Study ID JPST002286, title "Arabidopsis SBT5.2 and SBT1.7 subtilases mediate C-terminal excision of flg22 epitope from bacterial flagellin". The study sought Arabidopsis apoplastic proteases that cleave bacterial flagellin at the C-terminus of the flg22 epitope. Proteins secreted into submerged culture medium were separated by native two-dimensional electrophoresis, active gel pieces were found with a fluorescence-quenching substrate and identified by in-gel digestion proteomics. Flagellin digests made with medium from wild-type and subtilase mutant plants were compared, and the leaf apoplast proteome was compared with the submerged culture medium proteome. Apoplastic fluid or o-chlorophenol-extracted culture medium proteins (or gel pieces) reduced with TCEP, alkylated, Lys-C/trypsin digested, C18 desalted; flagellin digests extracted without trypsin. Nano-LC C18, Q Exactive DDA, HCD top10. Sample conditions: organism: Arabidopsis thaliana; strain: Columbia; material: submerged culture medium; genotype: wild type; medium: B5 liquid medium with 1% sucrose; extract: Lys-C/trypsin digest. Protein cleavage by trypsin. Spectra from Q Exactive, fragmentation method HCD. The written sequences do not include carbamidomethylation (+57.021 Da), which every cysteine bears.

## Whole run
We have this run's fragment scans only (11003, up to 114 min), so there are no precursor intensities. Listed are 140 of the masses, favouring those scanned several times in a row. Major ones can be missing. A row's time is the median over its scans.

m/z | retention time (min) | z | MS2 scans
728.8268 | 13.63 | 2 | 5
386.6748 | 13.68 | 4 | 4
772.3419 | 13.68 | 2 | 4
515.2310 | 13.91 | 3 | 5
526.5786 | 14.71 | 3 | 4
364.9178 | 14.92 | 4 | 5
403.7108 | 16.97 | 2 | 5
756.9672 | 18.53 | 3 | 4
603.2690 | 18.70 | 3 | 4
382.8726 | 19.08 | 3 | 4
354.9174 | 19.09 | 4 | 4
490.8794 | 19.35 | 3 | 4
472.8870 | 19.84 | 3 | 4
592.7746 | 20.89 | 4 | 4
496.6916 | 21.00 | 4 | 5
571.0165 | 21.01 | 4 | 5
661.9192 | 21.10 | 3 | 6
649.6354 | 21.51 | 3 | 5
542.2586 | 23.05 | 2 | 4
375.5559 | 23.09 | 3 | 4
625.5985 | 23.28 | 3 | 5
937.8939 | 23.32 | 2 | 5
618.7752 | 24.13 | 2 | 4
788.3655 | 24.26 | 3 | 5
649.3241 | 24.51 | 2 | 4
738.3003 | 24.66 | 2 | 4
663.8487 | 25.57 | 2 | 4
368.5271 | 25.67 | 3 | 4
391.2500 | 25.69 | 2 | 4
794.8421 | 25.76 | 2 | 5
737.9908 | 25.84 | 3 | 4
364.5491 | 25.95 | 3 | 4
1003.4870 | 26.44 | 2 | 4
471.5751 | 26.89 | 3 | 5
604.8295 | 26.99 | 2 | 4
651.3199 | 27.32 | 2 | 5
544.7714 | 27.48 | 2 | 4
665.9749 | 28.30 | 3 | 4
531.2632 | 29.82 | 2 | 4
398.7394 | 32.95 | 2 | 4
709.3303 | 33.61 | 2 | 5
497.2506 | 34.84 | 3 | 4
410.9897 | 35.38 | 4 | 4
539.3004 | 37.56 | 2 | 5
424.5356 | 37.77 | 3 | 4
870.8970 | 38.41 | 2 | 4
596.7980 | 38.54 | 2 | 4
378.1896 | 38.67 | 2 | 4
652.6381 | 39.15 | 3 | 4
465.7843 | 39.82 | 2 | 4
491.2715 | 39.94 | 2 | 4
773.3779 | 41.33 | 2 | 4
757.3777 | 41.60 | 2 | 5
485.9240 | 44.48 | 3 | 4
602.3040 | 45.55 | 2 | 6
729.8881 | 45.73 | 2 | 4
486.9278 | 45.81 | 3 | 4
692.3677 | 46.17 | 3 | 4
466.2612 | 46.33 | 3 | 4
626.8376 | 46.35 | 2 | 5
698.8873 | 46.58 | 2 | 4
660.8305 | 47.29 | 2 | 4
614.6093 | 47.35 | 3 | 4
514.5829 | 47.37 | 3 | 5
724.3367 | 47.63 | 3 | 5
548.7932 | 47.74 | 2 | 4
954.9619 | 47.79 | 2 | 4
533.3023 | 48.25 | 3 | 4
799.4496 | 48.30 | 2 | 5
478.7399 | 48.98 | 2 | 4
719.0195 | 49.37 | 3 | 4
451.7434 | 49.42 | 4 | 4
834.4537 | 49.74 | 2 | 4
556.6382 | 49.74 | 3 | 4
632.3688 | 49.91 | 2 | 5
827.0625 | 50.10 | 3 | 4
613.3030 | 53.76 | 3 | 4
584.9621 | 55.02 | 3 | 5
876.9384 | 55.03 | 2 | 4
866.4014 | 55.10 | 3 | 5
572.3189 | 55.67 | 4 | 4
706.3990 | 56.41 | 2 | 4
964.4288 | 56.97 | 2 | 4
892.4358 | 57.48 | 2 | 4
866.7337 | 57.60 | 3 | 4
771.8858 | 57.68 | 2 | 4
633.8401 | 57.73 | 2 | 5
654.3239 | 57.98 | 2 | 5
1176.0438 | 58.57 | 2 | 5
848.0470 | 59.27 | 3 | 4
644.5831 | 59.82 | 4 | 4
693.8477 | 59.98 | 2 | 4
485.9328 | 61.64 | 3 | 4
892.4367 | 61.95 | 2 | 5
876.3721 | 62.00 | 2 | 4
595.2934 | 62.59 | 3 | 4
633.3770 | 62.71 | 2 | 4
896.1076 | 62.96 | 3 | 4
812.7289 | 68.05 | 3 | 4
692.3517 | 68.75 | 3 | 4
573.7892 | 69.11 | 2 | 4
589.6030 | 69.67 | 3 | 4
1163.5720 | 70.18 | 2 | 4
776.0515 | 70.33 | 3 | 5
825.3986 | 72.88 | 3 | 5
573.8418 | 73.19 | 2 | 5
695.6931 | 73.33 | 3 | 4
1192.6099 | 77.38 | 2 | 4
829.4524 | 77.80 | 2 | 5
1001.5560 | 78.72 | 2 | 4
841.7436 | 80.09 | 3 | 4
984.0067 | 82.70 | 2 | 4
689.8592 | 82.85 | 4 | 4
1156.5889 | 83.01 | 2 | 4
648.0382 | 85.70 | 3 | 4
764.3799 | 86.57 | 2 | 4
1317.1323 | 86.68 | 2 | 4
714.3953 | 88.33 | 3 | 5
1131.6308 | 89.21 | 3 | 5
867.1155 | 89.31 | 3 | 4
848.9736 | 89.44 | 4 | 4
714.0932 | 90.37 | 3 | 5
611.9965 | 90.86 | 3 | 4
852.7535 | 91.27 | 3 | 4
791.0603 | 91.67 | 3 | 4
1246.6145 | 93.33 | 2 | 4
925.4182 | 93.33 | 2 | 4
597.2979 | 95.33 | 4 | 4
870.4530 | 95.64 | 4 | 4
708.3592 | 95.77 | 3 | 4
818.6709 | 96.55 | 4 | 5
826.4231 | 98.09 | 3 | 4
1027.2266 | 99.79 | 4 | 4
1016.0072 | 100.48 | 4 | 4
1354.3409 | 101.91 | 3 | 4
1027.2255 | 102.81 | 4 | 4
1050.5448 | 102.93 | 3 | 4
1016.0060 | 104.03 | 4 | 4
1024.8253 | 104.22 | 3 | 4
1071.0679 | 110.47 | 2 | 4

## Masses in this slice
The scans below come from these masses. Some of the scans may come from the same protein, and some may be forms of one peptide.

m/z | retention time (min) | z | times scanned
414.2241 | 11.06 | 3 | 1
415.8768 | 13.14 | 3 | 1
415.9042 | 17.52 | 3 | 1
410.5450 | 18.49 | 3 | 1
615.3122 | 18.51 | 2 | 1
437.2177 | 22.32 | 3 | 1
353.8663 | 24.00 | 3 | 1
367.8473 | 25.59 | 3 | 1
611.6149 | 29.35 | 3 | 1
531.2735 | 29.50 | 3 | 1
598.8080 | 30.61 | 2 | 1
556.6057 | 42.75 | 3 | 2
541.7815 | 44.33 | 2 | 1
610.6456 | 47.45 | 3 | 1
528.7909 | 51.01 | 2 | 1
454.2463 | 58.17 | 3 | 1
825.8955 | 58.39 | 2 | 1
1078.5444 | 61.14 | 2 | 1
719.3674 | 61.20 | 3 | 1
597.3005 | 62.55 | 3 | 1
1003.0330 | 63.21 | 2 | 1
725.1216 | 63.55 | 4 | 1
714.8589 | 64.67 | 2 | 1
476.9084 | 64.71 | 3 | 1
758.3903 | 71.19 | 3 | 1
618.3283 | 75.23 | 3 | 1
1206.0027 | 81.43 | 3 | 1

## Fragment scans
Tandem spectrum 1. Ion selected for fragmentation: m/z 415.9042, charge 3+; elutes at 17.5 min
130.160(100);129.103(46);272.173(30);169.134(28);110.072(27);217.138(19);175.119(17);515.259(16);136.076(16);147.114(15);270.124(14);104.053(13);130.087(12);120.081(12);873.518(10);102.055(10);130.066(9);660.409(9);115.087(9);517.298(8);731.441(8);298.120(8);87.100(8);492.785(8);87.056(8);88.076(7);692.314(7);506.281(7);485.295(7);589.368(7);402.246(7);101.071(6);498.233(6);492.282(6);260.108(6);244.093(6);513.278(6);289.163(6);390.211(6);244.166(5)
Sequence: IMQAAAASNLKK, probability 0.90
Ions assigned:
immonium N: 87.056
immonium Q: 101.071
immonium M: 104.053
y1-H2O: 129.103
y1-NH3: 130.087
y1: 147.114
a2: 217.138
y10-H2O(2+): 492.282
y10-NH3(2+): 492.785
b5-NH3: 498.233
b5: 515.259
y5: 589.368
y6: 660.409
y7: 731.441
y9: 873.518

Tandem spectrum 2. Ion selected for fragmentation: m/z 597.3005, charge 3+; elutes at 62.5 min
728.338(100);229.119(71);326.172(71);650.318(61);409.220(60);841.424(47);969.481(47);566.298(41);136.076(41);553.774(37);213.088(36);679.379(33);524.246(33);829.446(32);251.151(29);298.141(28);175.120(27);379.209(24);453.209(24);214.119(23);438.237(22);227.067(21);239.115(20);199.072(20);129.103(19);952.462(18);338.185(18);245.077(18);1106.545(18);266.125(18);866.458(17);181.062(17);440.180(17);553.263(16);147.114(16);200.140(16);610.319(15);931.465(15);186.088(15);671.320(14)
Sequence: EDVNLLHQIGFDAYR, probability 0.99
Ions assigned:
immonium Y: 136.076
y1: 175.120
int. VN: 214.119
b2-H2O: 227.067
b2: 245.077
int. LH: 251.151
int. HQ: 266.125
y2: 338.185
int. LHQ: 379.209
y3: 409.220
b4-H2O: 440.180
y4: 524.246
b5-H2O: 553.263
y9(2+): 553.774
y10(2+): 610.319
y5: 671.320
y6: 728.338
y7: 841.424
b8-H2O: 931.465
y8-NH3: 952.462
y8: 969.481
y9: 1106.545

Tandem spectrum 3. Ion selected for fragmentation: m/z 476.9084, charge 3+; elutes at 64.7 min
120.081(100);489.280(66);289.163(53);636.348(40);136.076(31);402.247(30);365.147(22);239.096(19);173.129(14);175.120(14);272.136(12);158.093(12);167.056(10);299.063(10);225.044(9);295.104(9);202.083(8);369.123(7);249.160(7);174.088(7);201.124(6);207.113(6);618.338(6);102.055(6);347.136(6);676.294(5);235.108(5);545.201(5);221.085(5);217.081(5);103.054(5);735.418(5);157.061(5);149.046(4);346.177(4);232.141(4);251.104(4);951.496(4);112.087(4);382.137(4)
Sequence: NSYLSEVFSIGGR, probability 0.99
Ions assigned:
immonium E: 102.055
immonium R-NH3: 112.087
immonium F: 120.081
immonium Y: 136.076
y1-NH3: 158.093
int. LS-CO: 173.129
a2: 174.088
y1: 175.120
int. LS: 201.124
b2: 202.083
int. FS-CO: 207.113
int. SE: 217.081
y2: 232.141
int. FS: 235.108
int. SY: 251.104
y3-NH3: 272.136
y3: 289.163
b3-H2O: 347.136
b3: 365.147
y4: 402.247
y5: 489.280
y6-H2O: 618.338
y6: 636.348
b6-H2O: 676.294
y7: 735.418
y9: 951.496

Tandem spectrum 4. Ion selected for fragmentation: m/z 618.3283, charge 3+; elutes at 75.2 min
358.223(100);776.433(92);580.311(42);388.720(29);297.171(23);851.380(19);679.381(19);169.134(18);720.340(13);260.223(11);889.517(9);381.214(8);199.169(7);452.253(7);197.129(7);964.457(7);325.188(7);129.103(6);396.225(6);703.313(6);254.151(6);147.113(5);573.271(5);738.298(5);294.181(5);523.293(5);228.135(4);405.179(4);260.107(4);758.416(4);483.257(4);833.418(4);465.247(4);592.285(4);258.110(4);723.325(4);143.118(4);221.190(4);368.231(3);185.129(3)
Sequence: LAMQEFMILPVGAASFK, probability 0.99
Ions assigned:
y1-H2O: 129.103
y1: 147.113
int. PV-CO: 169.134
b2: 185.129
int. PV: 197.129
int. VGA: 228.135
int. PVG: 254.151
int. QE: 258.110
int. MQ: 260.107
y2: 294.181
int. PVGA: 325.188
y3: 381.214
y8(2+): 388.720
int. PVGAA: 396.225
int. QEF: 405.179
y4: 452.253
int. PVGAAS: 483.257
y5: 523.293
b5: 573.271
y6: 580.311
y7: 679.381
b6-NH3: 703.313
b6: 720.340
y8-H2O: 758.416
y8: 776.433
b7: 851.380
y9: 889.517

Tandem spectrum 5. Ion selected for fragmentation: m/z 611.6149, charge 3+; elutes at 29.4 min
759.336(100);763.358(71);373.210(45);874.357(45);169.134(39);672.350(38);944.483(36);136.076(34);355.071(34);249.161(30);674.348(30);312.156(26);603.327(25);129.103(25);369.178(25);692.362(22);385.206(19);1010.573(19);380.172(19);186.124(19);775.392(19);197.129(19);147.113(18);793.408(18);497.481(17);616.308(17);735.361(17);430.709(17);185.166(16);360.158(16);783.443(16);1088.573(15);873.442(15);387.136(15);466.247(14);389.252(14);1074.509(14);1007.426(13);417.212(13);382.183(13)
Sequence: LFRGECPVDPCEPEK, probability 0.99
Ions assigned:
y1-H2O: 129.103
y1: 147.113
int. PVD: 312.156
y3: 373.210
y6(2+): 380.172
b6(2+): 382.183
int. ECP: 387.136
b7(2+): 430.709
b5: 603.327
a6: 735.361
y6: 759.336
b6: 763.358
y7: 874.357
b9: 1074.509

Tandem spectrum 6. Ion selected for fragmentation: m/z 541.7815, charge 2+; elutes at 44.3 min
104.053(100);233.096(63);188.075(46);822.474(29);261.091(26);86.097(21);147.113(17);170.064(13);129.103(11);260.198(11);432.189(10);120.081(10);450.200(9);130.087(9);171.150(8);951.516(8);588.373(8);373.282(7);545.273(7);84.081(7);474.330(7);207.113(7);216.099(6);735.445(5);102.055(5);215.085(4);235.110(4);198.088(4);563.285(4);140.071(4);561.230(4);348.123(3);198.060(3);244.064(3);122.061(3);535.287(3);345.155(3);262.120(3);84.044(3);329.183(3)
Sequence: MESFNTLLK, probability 0.99
Ions assigned:
immonium E-H2O: 84.044
immonium K-NH3: 84.081
immonium L/I: 86.097
immonium E: 102.055
immonium M: 104.053
immonium F: 120.081
y1-H2O: 129.103
y1-NH3: 130.087
y1: 147.113
int. NT-H2O: 198.088
int. SF-CO: 207.113
int. NT: 216.099
a2: 233.096
int. SF: 235.110
y2: 260.198
b2: 261.091
int. FN: 262.120
int. NTL: 329.183
b3: 348.123
y3: 373.282
int. SFNT: 450.200
y4: 474.330
y5: 588.373
y6: 735.445
y7: 822.474
y8: 951.516

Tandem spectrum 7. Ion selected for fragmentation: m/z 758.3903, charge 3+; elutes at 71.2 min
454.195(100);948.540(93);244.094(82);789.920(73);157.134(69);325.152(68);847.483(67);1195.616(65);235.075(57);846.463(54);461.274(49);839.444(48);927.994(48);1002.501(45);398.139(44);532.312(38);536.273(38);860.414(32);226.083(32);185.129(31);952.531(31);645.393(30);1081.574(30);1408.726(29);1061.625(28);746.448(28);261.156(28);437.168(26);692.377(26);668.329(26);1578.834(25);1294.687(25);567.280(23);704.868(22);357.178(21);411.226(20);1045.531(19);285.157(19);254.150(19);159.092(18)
Sequence: ALSM(+15.99)YLGLNVNEIFRPYEK, probability 0.99
Ions assigned:
a2: 157.134
b2: 185.129
int. NE-H2O: 226.083
int. SM(+15.99): 235.075
int. NE: 244.094
b3-H2O: 254.150
int. GLN: 285.157
int. NEI: 357.178
int. SM(+15.99)Y: 398.139
y4: 536.273
y5: 692.377
y11(2+): 704.868
y13(2+): 789.920
y6: 839.444
y14(2+): 846.463
y15(2+): 927.994
y7: 952.531
y8: 1081.574
y9: 1195.616
y10: 1294.687
y11: 1408.726
y13: 1578.834

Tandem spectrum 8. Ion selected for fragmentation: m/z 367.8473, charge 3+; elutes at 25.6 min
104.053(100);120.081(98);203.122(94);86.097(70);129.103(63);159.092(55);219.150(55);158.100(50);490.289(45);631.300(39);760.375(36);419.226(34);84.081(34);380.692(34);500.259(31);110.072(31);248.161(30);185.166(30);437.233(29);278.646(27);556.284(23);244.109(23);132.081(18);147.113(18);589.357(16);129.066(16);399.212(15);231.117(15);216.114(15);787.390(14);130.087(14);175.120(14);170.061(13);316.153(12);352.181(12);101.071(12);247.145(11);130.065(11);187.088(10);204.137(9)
Sequence: AGWGVMTSHR, probability 0.99
Ions assigned:
a2: 101.071
immonium M: 104.053
immonium H: 110.072
b2: 129.066
immonium W: 159.092
y1: 175.120
y5(2+): 316.153
y3: 399.212
y4: 500.259
y5: 631.300
y7: 787.390

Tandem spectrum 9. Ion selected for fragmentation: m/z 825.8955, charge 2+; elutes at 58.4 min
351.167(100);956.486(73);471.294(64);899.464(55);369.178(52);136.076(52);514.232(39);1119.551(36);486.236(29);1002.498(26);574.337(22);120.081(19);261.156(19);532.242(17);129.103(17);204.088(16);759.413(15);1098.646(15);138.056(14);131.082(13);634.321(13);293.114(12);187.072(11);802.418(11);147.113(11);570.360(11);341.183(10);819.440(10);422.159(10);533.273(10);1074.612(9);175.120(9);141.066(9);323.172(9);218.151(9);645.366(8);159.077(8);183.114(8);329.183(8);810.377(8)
Sequence: (-17.03)-QVGTYYGPPATWEAK, probability 0.99
Ions assigned:
y1-H2O: 129.103
int. GT-CO: 131.082
immonium Y: 136.076
int. GT-H2O: 141.066
y1: 147.113
int. GT: 159.077
a2: 183.114
y2: 218.151
int. GPPA: 323.172
y3-H2O: 329.183
a4: 341.183
b4-H2O: 351.167
b4: 369.178
b5-H2O: 514.232
b5: 532.242
y4: 533.273
y5: 634.321
y7: 802.418
y8: 899.464
y9: 956.486
y10: 1119.551

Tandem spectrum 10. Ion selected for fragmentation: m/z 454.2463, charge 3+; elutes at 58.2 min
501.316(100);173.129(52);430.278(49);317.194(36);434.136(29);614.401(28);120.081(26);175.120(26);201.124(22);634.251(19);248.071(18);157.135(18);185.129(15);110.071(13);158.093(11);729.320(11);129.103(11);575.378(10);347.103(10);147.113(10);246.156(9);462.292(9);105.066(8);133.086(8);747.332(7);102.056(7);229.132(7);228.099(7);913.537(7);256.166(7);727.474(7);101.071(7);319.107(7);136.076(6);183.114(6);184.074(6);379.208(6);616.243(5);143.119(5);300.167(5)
Sequence: TVSCADILALAAR, probability 0.75 / TVSCADILAIAAR, probability 0.20
Ions assigned (best match):
int. LA-CO: 157.135
y1-NH3: 158.093
a2: 173.129
y1: 175.120
b2-H2O: 183.114
int. LA: 185.129
b2: 201.124
y2-NH3: 229.132
y2: 246.156
int. SC: 248.071
int. ALA: 256.166
y3-NH3: 300.167
y3: 317.194
int. SCA: 319.107
int. CAD: 347.103
y4: 430.278
int. SCAD: 434.136
y5: 501.316
y6: 614.401
b6-H2O: 616.243
b6: 634.251
b7-H2O: 729.320
b7: 747.332

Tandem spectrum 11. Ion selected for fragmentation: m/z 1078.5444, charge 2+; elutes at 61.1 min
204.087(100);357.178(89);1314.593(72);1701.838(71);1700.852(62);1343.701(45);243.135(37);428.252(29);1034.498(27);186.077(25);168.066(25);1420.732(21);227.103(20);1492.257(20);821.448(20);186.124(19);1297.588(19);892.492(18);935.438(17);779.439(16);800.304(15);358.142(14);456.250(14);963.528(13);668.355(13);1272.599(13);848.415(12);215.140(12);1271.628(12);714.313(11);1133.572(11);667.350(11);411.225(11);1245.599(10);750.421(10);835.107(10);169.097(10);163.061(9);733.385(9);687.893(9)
Sequence: IENVPEMPLVVSDSAEAVEK, probability 0.90
Ions assigned:
a2: 215.140
b2: 243.135
b3: 357.178
int. PEM: 358.142
y4-H2O: 428.252
b4: 456.250
int. PEMPLV: 667.350
y7: 733.385
y8: 848.415
y9: 935.438
y10: 1034.498
y11: 1133.572
y13: 1343.701
y16: 1700.852

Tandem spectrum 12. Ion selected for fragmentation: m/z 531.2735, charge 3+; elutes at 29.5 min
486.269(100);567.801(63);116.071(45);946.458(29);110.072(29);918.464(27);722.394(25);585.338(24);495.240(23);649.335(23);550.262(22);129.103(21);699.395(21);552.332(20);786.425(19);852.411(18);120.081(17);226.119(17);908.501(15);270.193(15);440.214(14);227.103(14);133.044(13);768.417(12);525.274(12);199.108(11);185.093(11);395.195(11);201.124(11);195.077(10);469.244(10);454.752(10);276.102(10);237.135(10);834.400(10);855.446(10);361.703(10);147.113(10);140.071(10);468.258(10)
Sequence: QTDLPESVHVPAGNK, probability 0.90
Ions assigned:
immonium H: 110.072
y1-H2O: 129.103
y1: 147.113
int. PE-CO: 199.108
int. PAG: 226.119
int. PE: 227.103
int. VH: 237.135
y7(2+): 361.703
b4-H2O: 440.214
y9(2+): 454.752
y5-NH3: 469.244
y5: 486.269
b9-H2O(2+): 495.240
prec-H2O(3+): 525.274
int. PESVH: 550.262
y11(2+): 567.801
y6: 585.338
int. PESVHV: 649.335
y7: 722.394
b8-H2O: 852.411
y9: 908.501

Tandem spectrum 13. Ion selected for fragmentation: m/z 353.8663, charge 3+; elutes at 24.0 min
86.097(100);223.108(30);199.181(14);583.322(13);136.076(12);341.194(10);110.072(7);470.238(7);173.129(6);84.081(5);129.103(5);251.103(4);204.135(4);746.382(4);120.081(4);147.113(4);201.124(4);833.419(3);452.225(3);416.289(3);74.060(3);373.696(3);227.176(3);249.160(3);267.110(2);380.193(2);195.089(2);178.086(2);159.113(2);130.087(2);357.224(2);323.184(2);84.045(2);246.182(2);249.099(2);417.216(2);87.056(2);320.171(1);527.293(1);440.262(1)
Sequence: ILSYIEHGK, probability 0.99
Ions assigned:
y1(2+): 74.060
immonium E-H2O: 84.045
immonium K-NH3: 84.081
immonium L/I: 86.097
immonium H: 110.072
y1-H2O: 129.103
y1-NH3: 130.087
immonium Y: 136.076
y1: 147.113
int. LS-CO: 173.129
int. HG: 195.089
a2: 199.181
int. LS: 201.124
y2: 204.135
int. SY-CO: 223.108
b2: 227.176
int. EH-H2O: 249.099
int. SY: 251.103
int. EH: 267.110
y3-H2O: 323.184
y3: 341.194
y6(2+): 373.696
int. IEH: 380.193
y7(2+): 417.216
y4-H2O: 452.225
y4: 470.238
y5: 583.322
y6: 746.382
y7: 833.419

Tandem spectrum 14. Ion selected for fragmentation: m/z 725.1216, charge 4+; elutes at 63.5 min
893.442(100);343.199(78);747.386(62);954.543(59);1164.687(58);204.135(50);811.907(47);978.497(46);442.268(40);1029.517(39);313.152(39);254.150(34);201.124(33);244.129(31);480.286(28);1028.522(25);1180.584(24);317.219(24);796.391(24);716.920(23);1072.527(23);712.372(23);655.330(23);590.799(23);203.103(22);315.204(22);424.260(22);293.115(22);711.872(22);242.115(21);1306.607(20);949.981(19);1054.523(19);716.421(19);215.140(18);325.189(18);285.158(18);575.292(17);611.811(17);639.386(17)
Sequence: VTAAVPSGASTGIYEALELRDGGSDYLGK, probability 0.99
Ions assigned:
b2: 201.124
y2: 204.135
int. PSG: 242.115
int. TAA: 244.129
b3-H2O: 254.150
int. YE: 293.115
int. PSGA: 313.152
a4: 315.204
y3: 317.219
b4-H2O: 325.189
b4: 343.199
b5-H2O: 424.260
b5: 442.268
y4: 480.286
y11(2+): 590.799
y12(2+): 655.330
y13(2+): 711.872
y13(2+) iso1: 712.372
y14(2+): 747.386
y8: 796.391
y15(2+): 811.907
y16(2+): 893.442
y17(2+): 949.981
y18(2+): 978.497
y20(2+): 1072.527
y11: 1180.584

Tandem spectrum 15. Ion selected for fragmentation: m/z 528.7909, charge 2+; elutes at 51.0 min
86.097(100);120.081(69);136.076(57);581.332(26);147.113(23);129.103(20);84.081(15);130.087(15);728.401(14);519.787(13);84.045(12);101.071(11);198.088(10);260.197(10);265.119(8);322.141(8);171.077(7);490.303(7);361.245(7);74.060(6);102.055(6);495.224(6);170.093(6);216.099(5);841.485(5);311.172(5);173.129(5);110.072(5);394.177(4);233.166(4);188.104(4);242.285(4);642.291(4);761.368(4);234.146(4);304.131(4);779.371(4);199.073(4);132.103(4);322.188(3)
Sequence: QSLFGYTLK, probability 0.99
Ions assigned:
immonium T: 74.060
immonium Q-NH3: 84.045
immonium K-NH3: 84.081
immonium L/I: 86.097
a1: 101.071
immonium F: 120.081
y1-H2O: 129.103
y1-NH3: 130.087
immonium Y: 136.076
y1: 147.113
a2: 188.104
b2-H2O: 198.088
b2-NH3: 199.073
b2: 216.099
y2: 260.197
int. YT: 265.119
int. GYT-H2O: 304.131
b3-H2O: 311.172
int. GYT: 322.141
y3: 361.245
prec-H2O(2+): 519.787
y5: 581.332
y6: 728.401
b7-H2O: 779.371
y7: 841.485

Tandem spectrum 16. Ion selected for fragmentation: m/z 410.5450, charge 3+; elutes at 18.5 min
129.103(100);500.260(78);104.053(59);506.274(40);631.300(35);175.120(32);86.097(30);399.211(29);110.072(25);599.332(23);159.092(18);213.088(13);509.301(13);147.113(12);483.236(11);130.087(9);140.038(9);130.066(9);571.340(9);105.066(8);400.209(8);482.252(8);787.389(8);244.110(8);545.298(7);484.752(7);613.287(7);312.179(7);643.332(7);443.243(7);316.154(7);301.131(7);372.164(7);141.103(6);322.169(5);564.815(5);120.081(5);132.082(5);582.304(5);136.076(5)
Relative to scan 8, this peptide measures about 128.09 Da heavier. The peaks in common include that scan's y1, y3, y5, y5(2+) and y7.
Sequence: KAGWGVMTSHR, probability 0.99
Ions assigned:
immonium M: 104.053
immonium H: 110.072
b3-H2O(2+): 120.081
immonium W: 159.092
y1: 175.120
int. GW: 244.110
int. GWG: 301.131
y2: 312.179
y5(2+): 316.154
y3: 399.211
b4: 443.243
b5-H2O: 482.252
b5-NH3: 483.236
b5: 500.260
a6: 571.340
b6-NH3: 582.304
b6: 599.332
y5-H2O: 613.287
y5: 631.300
y7: 787.389

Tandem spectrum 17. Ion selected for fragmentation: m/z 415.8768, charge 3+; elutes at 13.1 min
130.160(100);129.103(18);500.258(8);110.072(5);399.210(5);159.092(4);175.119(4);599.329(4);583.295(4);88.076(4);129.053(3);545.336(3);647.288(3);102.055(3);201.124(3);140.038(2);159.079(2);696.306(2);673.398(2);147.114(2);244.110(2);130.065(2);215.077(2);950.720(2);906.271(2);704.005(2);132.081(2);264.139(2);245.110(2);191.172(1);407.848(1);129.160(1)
Relative to scan 16, this peptide measures about 16.00 Da heavier. Shared peaks include scan 16's b5, b6, y1 and y3. Moved by the same mass: scan 16's y5 to 647.288.
Sequence: KAGWGVM(+15.99)TSHR, probability 0.90
Ions assigned:
immonium H: 110.072
immonium W: 159.092
y1: 175.119
y3: 399.210
b5: 500.258
y5-CH4SO: 583.295
b6: 599.329
y5: 647.288

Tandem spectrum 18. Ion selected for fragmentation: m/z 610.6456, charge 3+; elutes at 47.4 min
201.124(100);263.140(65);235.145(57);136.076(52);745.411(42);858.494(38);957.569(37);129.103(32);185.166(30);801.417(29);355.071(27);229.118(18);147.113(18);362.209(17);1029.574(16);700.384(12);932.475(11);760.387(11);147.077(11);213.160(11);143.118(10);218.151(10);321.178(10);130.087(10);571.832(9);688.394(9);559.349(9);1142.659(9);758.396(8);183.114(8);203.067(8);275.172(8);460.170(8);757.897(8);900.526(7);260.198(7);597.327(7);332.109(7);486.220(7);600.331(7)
Sequence: DLSDEQIEQLRGEVAK, probability 0.99
Ions assigned:
y1-H2O: 129.103
y1-NH3: 130.087
y1: 147.113
a2: 201.124
y2: 218.151
b2: 229.118
int. SDE: 332.109
int. SDEQ: 460.170
int. DEQI: 486.220
y10(2+): 571.832
y12(2+): 700.384
y13(2+): 757.897
y13(2+) iso1: 758.396
y14(2+): 801.417
y8: 900.526
y9: 1029.574
y10: 1142.659
Probable co-eluting peptide: LVPGNSAGTVTAYYLSSK (3+), giving b2 213.160, y3 321.178, y5 597.327, y6 760.387, y8 932.475

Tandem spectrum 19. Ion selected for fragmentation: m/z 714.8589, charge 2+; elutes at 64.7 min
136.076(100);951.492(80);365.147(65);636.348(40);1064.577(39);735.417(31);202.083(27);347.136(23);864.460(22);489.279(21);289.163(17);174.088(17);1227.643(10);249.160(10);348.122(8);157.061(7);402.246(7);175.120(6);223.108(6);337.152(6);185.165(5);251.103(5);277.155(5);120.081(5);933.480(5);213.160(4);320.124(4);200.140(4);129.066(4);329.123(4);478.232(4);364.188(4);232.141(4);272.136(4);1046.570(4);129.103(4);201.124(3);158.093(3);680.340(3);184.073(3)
Same neutral mass as scan 3, in a different charge state and at about the same time. The peaks in common include scan 3's y1, y2, y3, y4, y5, y6, y7 and y9.
Sequence: NSYLSEVFSIGGR, probability 0.99
Ions assigned:
immonium F: 120.081
immonium Y: 136.076
y1-NH3: 158.093
a2: 174.088
y1: 175.120
b2-H2O: 184.073
int. LS: 201.124
b2: 202.083
int. SY-CO: 223.108
y2: 232.141
int. YL-CO: 249.160
int. SY: 251.103
y3-NH3: 272.136
int. YL: 277.155
y3: 289.163
a3: 337.152
b3-H2O: 347.136
b3-NH3: 348.122
int. SYL: 364.188
b3: 365.147
y4: 402.246
b4: 478.232
y5: 489.279
y6: 636.348
y7: 735.417
y8: 864.460
y9-H2O: 933.480
y9: 951.492
y10-H2O: 1046.570
y10: 1064.577
y11: 1227.643

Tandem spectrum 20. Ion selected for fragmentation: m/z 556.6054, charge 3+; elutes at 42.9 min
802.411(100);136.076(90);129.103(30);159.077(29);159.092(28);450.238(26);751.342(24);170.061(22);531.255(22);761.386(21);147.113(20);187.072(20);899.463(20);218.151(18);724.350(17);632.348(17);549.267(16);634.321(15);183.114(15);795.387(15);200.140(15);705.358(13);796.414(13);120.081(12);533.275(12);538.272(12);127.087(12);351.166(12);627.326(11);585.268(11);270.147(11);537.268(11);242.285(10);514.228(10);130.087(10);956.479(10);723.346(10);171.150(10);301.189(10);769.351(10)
Relative to scan 9, this peptide measures about 17.02 Da heavier. Recurring here: that scan's y1, y2, y4, y5, y7, y8 and y9. Moved by the same mass: scan 9's b5 to 549.267.
Sequence: QVGTYYGPPATWEAK, probability 0.99
Ions assigned:
y1-H2O: 129.103
y1-NH3: 130.087
immonium Y: 136.076
y1: 147.113
int. GT: 159.077
immonium W: 159.092
a2: 200.140
y2: 218.151
int. PAT: 270.147
y8(2+): 450.238
b5-H2O: 531.255
y4: 533.275
b5: 549.267
int. PATWE: 585.268
y5: 634.321
y6: 705.358
b7-H2O: 751.342
b7: 769.351
y7: 802.411
y8: 899.463
y9: 956.479

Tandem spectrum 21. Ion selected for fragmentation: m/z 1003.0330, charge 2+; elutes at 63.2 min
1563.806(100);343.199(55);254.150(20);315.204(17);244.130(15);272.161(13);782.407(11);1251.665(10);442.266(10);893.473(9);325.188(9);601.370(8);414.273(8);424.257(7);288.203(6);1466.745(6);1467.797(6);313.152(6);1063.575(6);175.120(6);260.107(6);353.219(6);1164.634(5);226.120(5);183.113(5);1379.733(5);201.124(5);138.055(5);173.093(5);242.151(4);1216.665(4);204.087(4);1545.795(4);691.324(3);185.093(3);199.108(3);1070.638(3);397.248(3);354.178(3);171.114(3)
Compared with scan 14, this peptide measures about 892.41 Da lighter. Recurring here: that scan's b2, b4 and b5.
Sequence: VTAAVPSGASTGIYEALELR, probability 0.99
Ions assigned:
int. AV: 171.114
int. TA: 173.093
y1: 175.120
b2-H2O: 183.113
int. PS: 185.093
b2: 201.124
int. TAA-H2O: 226.120
int. AAV: 242.151
int. TAA: 244.130
b3-H2O: 254.150
b3: 272.161
y2: 288.203
int. PSGA: 313.152
a4: 315.204
b4-H2O: 325.188
b4: 343.199
a5: 414.273
b5-H2O: 424.257
b5: 442.266
y5: 601.370
y15(2+): 782.407
y7: 893.473
y9: 1063.575
y10: 1164.634
y11: 1251.665
y13: 1379.733
y14: 1466.745
y15-H2O: 1545.795
y15: 1563.806

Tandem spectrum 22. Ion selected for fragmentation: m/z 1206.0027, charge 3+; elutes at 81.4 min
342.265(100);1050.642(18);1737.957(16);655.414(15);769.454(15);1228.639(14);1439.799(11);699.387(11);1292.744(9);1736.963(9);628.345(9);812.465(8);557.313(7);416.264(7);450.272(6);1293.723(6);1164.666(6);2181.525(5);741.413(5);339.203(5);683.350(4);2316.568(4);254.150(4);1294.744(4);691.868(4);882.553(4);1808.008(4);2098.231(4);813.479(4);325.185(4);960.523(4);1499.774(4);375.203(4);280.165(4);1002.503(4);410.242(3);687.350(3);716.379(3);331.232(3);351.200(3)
Sequence: APAVAFAALSSQNPGVITIAPTVFGANPAINPNILAK, probability 0.90
Ions assigned:
int. PGV: 254.150
int. INP: 325.185
y3: 331.232
b4: 339.203
int. VFGA: 375.203
b5: 410.242
b6: 557.313
b7: 628.345
y6: 655.414
b8: 699.387
y7: 769.454
b9: 812.465
y8: 882.553
y10: 1050.642
y11: 1164.666
b13: 1228.639
y13: 1292.744
y14: 1439.799
y17: 1736.963
y17 iso1: 1737.957
y18: 1808.008

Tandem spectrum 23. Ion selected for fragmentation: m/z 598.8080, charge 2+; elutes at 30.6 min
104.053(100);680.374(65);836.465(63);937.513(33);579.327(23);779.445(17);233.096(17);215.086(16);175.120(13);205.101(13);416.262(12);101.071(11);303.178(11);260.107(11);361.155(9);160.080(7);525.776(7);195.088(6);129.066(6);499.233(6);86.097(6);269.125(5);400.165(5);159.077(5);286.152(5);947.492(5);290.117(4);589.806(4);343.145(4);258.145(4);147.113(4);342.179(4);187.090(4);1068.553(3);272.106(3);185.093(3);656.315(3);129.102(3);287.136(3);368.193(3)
Sequence: GAMTGVTYIQR, probability 0.99
Ions assigned:
immonium L/I: 86.097
a2: 101.071
immonium M: 104.053
b2: 129.066
int. TG: 159.077
y1: 175.120
int. MT-CO: 205.101
int. MT-H2O: 215.086
int. MT: 233.096
int. TGV: 258.145
b3: 260.107
int. MTG-H2O: 272.106
y2-NH3: 286.152
int. MTG: 290.117
y2: 303.178
b4-H2O: 343.145
b4: 361.155
b5-H2O: 400.165
y3: 416.262
b6-H2O: 499.233
y9-H2O(2+): 525.776
y4: 579.327
prec-H2O(2+): 589.806
y5: 680.374
y6: 779.445
y7: 836.465
y8: 937.513
y9: 1068.553

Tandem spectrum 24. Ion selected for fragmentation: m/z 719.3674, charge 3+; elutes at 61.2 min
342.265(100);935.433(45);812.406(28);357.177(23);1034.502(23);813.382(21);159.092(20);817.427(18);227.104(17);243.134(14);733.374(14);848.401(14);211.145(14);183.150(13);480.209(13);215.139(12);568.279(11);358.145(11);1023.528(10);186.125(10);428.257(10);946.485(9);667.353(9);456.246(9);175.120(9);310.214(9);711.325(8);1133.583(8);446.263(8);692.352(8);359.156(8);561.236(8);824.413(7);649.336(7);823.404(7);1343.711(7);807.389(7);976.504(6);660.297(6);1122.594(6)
Same neutral mass as scan 11, at another charge and at about the same time. Recurring here: scan 11's b2, b3, b4, y7, y8, y9, y10 and y13.
Sequence: IENVPEMPLVVSDSAEAVEK, probability 0.99
Ions assigned:
a2: 215.139
b2: 243.134
int. PLV: 310.214
b3: 357.177
int. PEM: 358.145
int. SAEA: 359.156
y4: 446.263
b4: 456.246
int. PEMPL: 568.279
int. PEMPLV: 667.353
y7: 733.374
b7: 813.382
y8: 848.401
y9: 935.433
b9: 1023.528
y10: 1034.502
b10: 1122.594
y13: 1343.711

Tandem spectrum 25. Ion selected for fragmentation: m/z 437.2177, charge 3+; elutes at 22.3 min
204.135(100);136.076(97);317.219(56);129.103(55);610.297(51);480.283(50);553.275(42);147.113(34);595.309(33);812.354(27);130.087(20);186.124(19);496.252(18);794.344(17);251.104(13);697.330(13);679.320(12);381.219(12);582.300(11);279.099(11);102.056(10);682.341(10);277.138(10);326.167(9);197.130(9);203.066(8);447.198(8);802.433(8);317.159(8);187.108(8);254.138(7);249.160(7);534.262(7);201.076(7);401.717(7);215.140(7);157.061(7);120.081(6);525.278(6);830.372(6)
Against scan 14, the neutral mass is about 1587.83 Da lighter. Shared peaks include scan 14's y2, y3 and y4.
Sequence: ELRDGGSDYLGK, probability 0.99
Ions assigned:
a1: 102.056
y1-H2O: 129.103
y1-NH3: 130.087
immonium Y: 136.076
y1: 147.113
y2-H2O: 186.124
y2-NH3: 187.108
int. SD: 203.066
y2: 204.135
a2: 215.140
int. DY-CO: 251.104
b5-H2O(2+): 277.138
int. DY: 279.099
y3: 317.219
y4: 480.283
b4-H2O: 496.252
y10(2+): 534.262
b5-H2O: 553.275
y5: 595.309
b6-H2O: 610.297
y6: 682.341
b7-H2O: 697.330
b8-H2O: 812.354
b8: 830.372

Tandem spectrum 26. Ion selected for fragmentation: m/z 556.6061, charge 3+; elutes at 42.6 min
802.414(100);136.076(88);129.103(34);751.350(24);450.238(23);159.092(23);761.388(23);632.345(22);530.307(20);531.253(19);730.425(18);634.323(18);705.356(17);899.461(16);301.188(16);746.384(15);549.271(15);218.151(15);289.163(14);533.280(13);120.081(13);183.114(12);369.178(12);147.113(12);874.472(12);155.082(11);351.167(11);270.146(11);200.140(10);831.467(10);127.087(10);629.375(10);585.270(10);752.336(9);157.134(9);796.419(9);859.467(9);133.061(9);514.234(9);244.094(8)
The same precursor as scan 20 and at about the same time. The peaks in common include scan 20's y1, y2, y4, y5, y6, y7, y8 and y8(2+).
Sequence: QVGTYYGPPATWEAK, probability 0.99
Ions assigned:
int. GP-CO: 127.087
y1-H2O: 129.103
immonium Y: 136.076
y1: 147.113
int. GP: 155.082
immonium W: 159.092
a2: 200.140
y2: 218.151
int. PAT: 270.146
b4-NH3: 369.178
y8(2+): 450.238
b5-H2O: 531.253
y4: 533.280
b5: 549.271
int. PATWE: 585.270
y5: 634.323
y6: 705.356
b7-H2O: 751.350
b7-NH3: 752.336
y7: 802.414
y8: 899.461
Probable co-eluting peptide: DQSTLQYTTVINQR (3+), giving b2 244.094, y4 530.307, y5 629.375, y6 730.425, y7 831.467

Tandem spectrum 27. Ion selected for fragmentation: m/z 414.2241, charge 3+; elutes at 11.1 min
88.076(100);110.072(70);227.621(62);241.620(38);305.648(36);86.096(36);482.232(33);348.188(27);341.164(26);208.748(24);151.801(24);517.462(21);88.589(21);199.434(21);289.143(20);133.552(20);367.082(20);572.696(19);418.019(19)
Sequence: RMGHAGAIVSGGK, probability 0.90
Ions assigned:
immonium L/I: 86.096
immonium H: 110.072
b4(2+): 241.620
b6(2+): 305.648
b7(2+): 341.164
y4: 348.188
b4: 482.232

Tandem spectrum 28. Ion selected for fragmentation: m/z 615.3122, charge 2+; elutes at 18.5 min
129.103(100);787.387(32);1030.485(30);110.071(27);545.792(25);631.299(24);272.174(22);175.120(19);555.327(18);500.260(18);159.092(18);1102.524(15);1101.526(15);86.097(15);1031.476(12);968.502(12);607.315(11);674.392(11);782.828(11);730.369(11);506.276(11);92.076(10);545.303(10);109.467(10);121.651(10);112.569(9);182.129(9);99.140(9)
Same neutral mass as scan 16, in a different charge state and at about the same time. The peaks in common include that scan's b5, y1, y5 and y7.
Sequence: KAGWGVMTSHR, probability 0.99
Ions assigned:
immonium H: 110.071
immonium W: 159.092
y1: 175.120
b2-H2O: 182.129
b5: 500.260
y5: 631.299
b7: 730.369
y7: 787.387
y9: 1030.485
y10: 1101.526
y10 iso1: 1102.524

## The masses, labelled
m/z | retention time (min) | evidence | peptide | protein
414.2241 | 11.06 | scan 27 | RMGHAGAIVSGGK | At5g08300 (or a close relative)
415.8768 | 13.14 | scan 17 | KAGWGVM(+15.99)TSHR | ENO2
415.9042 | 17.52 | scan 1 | IMQAAAASNLKK | ALDH2C4
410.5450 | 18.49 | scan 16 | KAGWGVMTSHR | ENO2
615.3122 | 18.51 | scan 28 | KAGWGVMTSHR | ENO2
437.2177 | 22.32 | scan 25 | ELRDGGSDYLGK | ENO2
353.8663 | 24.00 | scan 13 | ILSYIEHGK | ALDH2C4
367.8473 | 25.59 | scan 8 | AGWGVMTSHR | ENO2
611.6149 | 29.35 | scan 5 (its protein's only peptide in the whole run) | LFRGECPVDPCEPEK | At4g11393 (rests on one peptide)
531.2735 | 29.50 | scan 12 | QTDLPESVHVPAGNK | DUF3455 domain-containing protein (Q87UW7)
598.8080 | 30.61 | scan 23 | GAMTGVTYIQR | DUF3455 domain-containing protein (Q87UW7)
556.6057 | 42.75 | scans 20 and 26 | QVGTYYGPPATWEAK | DUF3455 domain-containing protein (Q87UW7)
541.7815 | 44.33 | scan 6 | MESFNTLLK | MATH domain-containing protein (A0A384KW99)
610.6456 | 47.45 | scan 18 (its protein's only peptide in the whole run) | DLSDEQIEQLRGEVAK | rpsM (rests on one peptide)
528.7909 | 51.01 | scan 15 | QSLFGYTLK | ALDH2C4
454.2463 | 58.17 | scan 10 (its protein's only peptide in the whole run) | TVSCADILALAAR (I or L uncertain) | Peroxidase (A0A1U7WIA8) (or a close relative) (rests on one peptide)
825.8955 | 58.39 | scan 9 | (-17.03)-QVGTYYGPPATWEAK | DUF3455 domain-containing protein (Q87UW7)
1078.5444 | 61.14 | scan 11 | IENVPEMPLVVSDSAEAVEK | RPL4A (or a close relative)
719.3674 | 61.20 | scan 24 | IENVPEMPLVVSDSAEAVEK | RPL4A (or a close relative)
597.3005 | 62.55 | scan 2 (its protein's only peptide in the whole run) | EDVNLLHQIGFDAYR | BGLU16 (rests on one peptide)
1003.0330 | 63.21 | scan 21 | VTAAVPSGASTGIYEALELR | ENO2
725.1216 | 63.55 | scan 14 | VTAAVPSGASTGIYEALELRDGGSDYLGK | ENO2
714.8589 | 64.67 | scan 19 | NSYLSEVFSIGGR | MATH domain-containing protein (A0A384KW99)
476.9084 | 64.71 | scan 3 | NSYLSEVFSIGGR | MATH domain-containing protein (A0A384KW99)
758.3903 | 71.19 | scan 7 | ALSM(+15.99)YLGLNVNEIFRPYEK | MATH domain-containing protein (A0A384KW99)
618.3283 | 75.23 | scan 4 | LAMQEFMILPVGAASFK | ENO2
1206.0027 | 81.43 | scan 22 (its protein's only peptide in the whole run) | APAVAFAALSSQNPGVITIAPTVFGANPAINPNILAK | At5g38930 (rests on one peptide)

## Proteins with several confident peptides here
- Scans 1, 13 and 15: 3 peptides of Aldehyde dehydrogenase family 2 member C4 (ALDH2C4, Q56YU0, Arabidopsis thaliana). These scans cover residues 148-156, 253-264 and 353-361 of its 501 residues.
- Scans 3, 6, 7 and 19: 3 peptides of MATH domain-containing protein (At3g20370, A0A384KW99, Arabidopsis thaliana). These scans cover residues 92-100, 254-266 and 284-302 of its 379 residues.
- Scans 4, 8, 14, 16, 17, 21, 25 and 28: 6 peptides of Bifunctional enolase 2/transcriptional activator (ENO2, P25696, Arabidopsis thaliana). These scans cover residues 33-61, 168-184 and 371-381 of its 444 residues.
- Scans 9, 12, 20, 23 and 26: 3 peptides of DUF3455 domain-containing protein (PSPTO_5175, Q87UW7, Pseudomonas syringae). These scans cover residues 26-40, 83-97 and 131-141 of its 177 residues.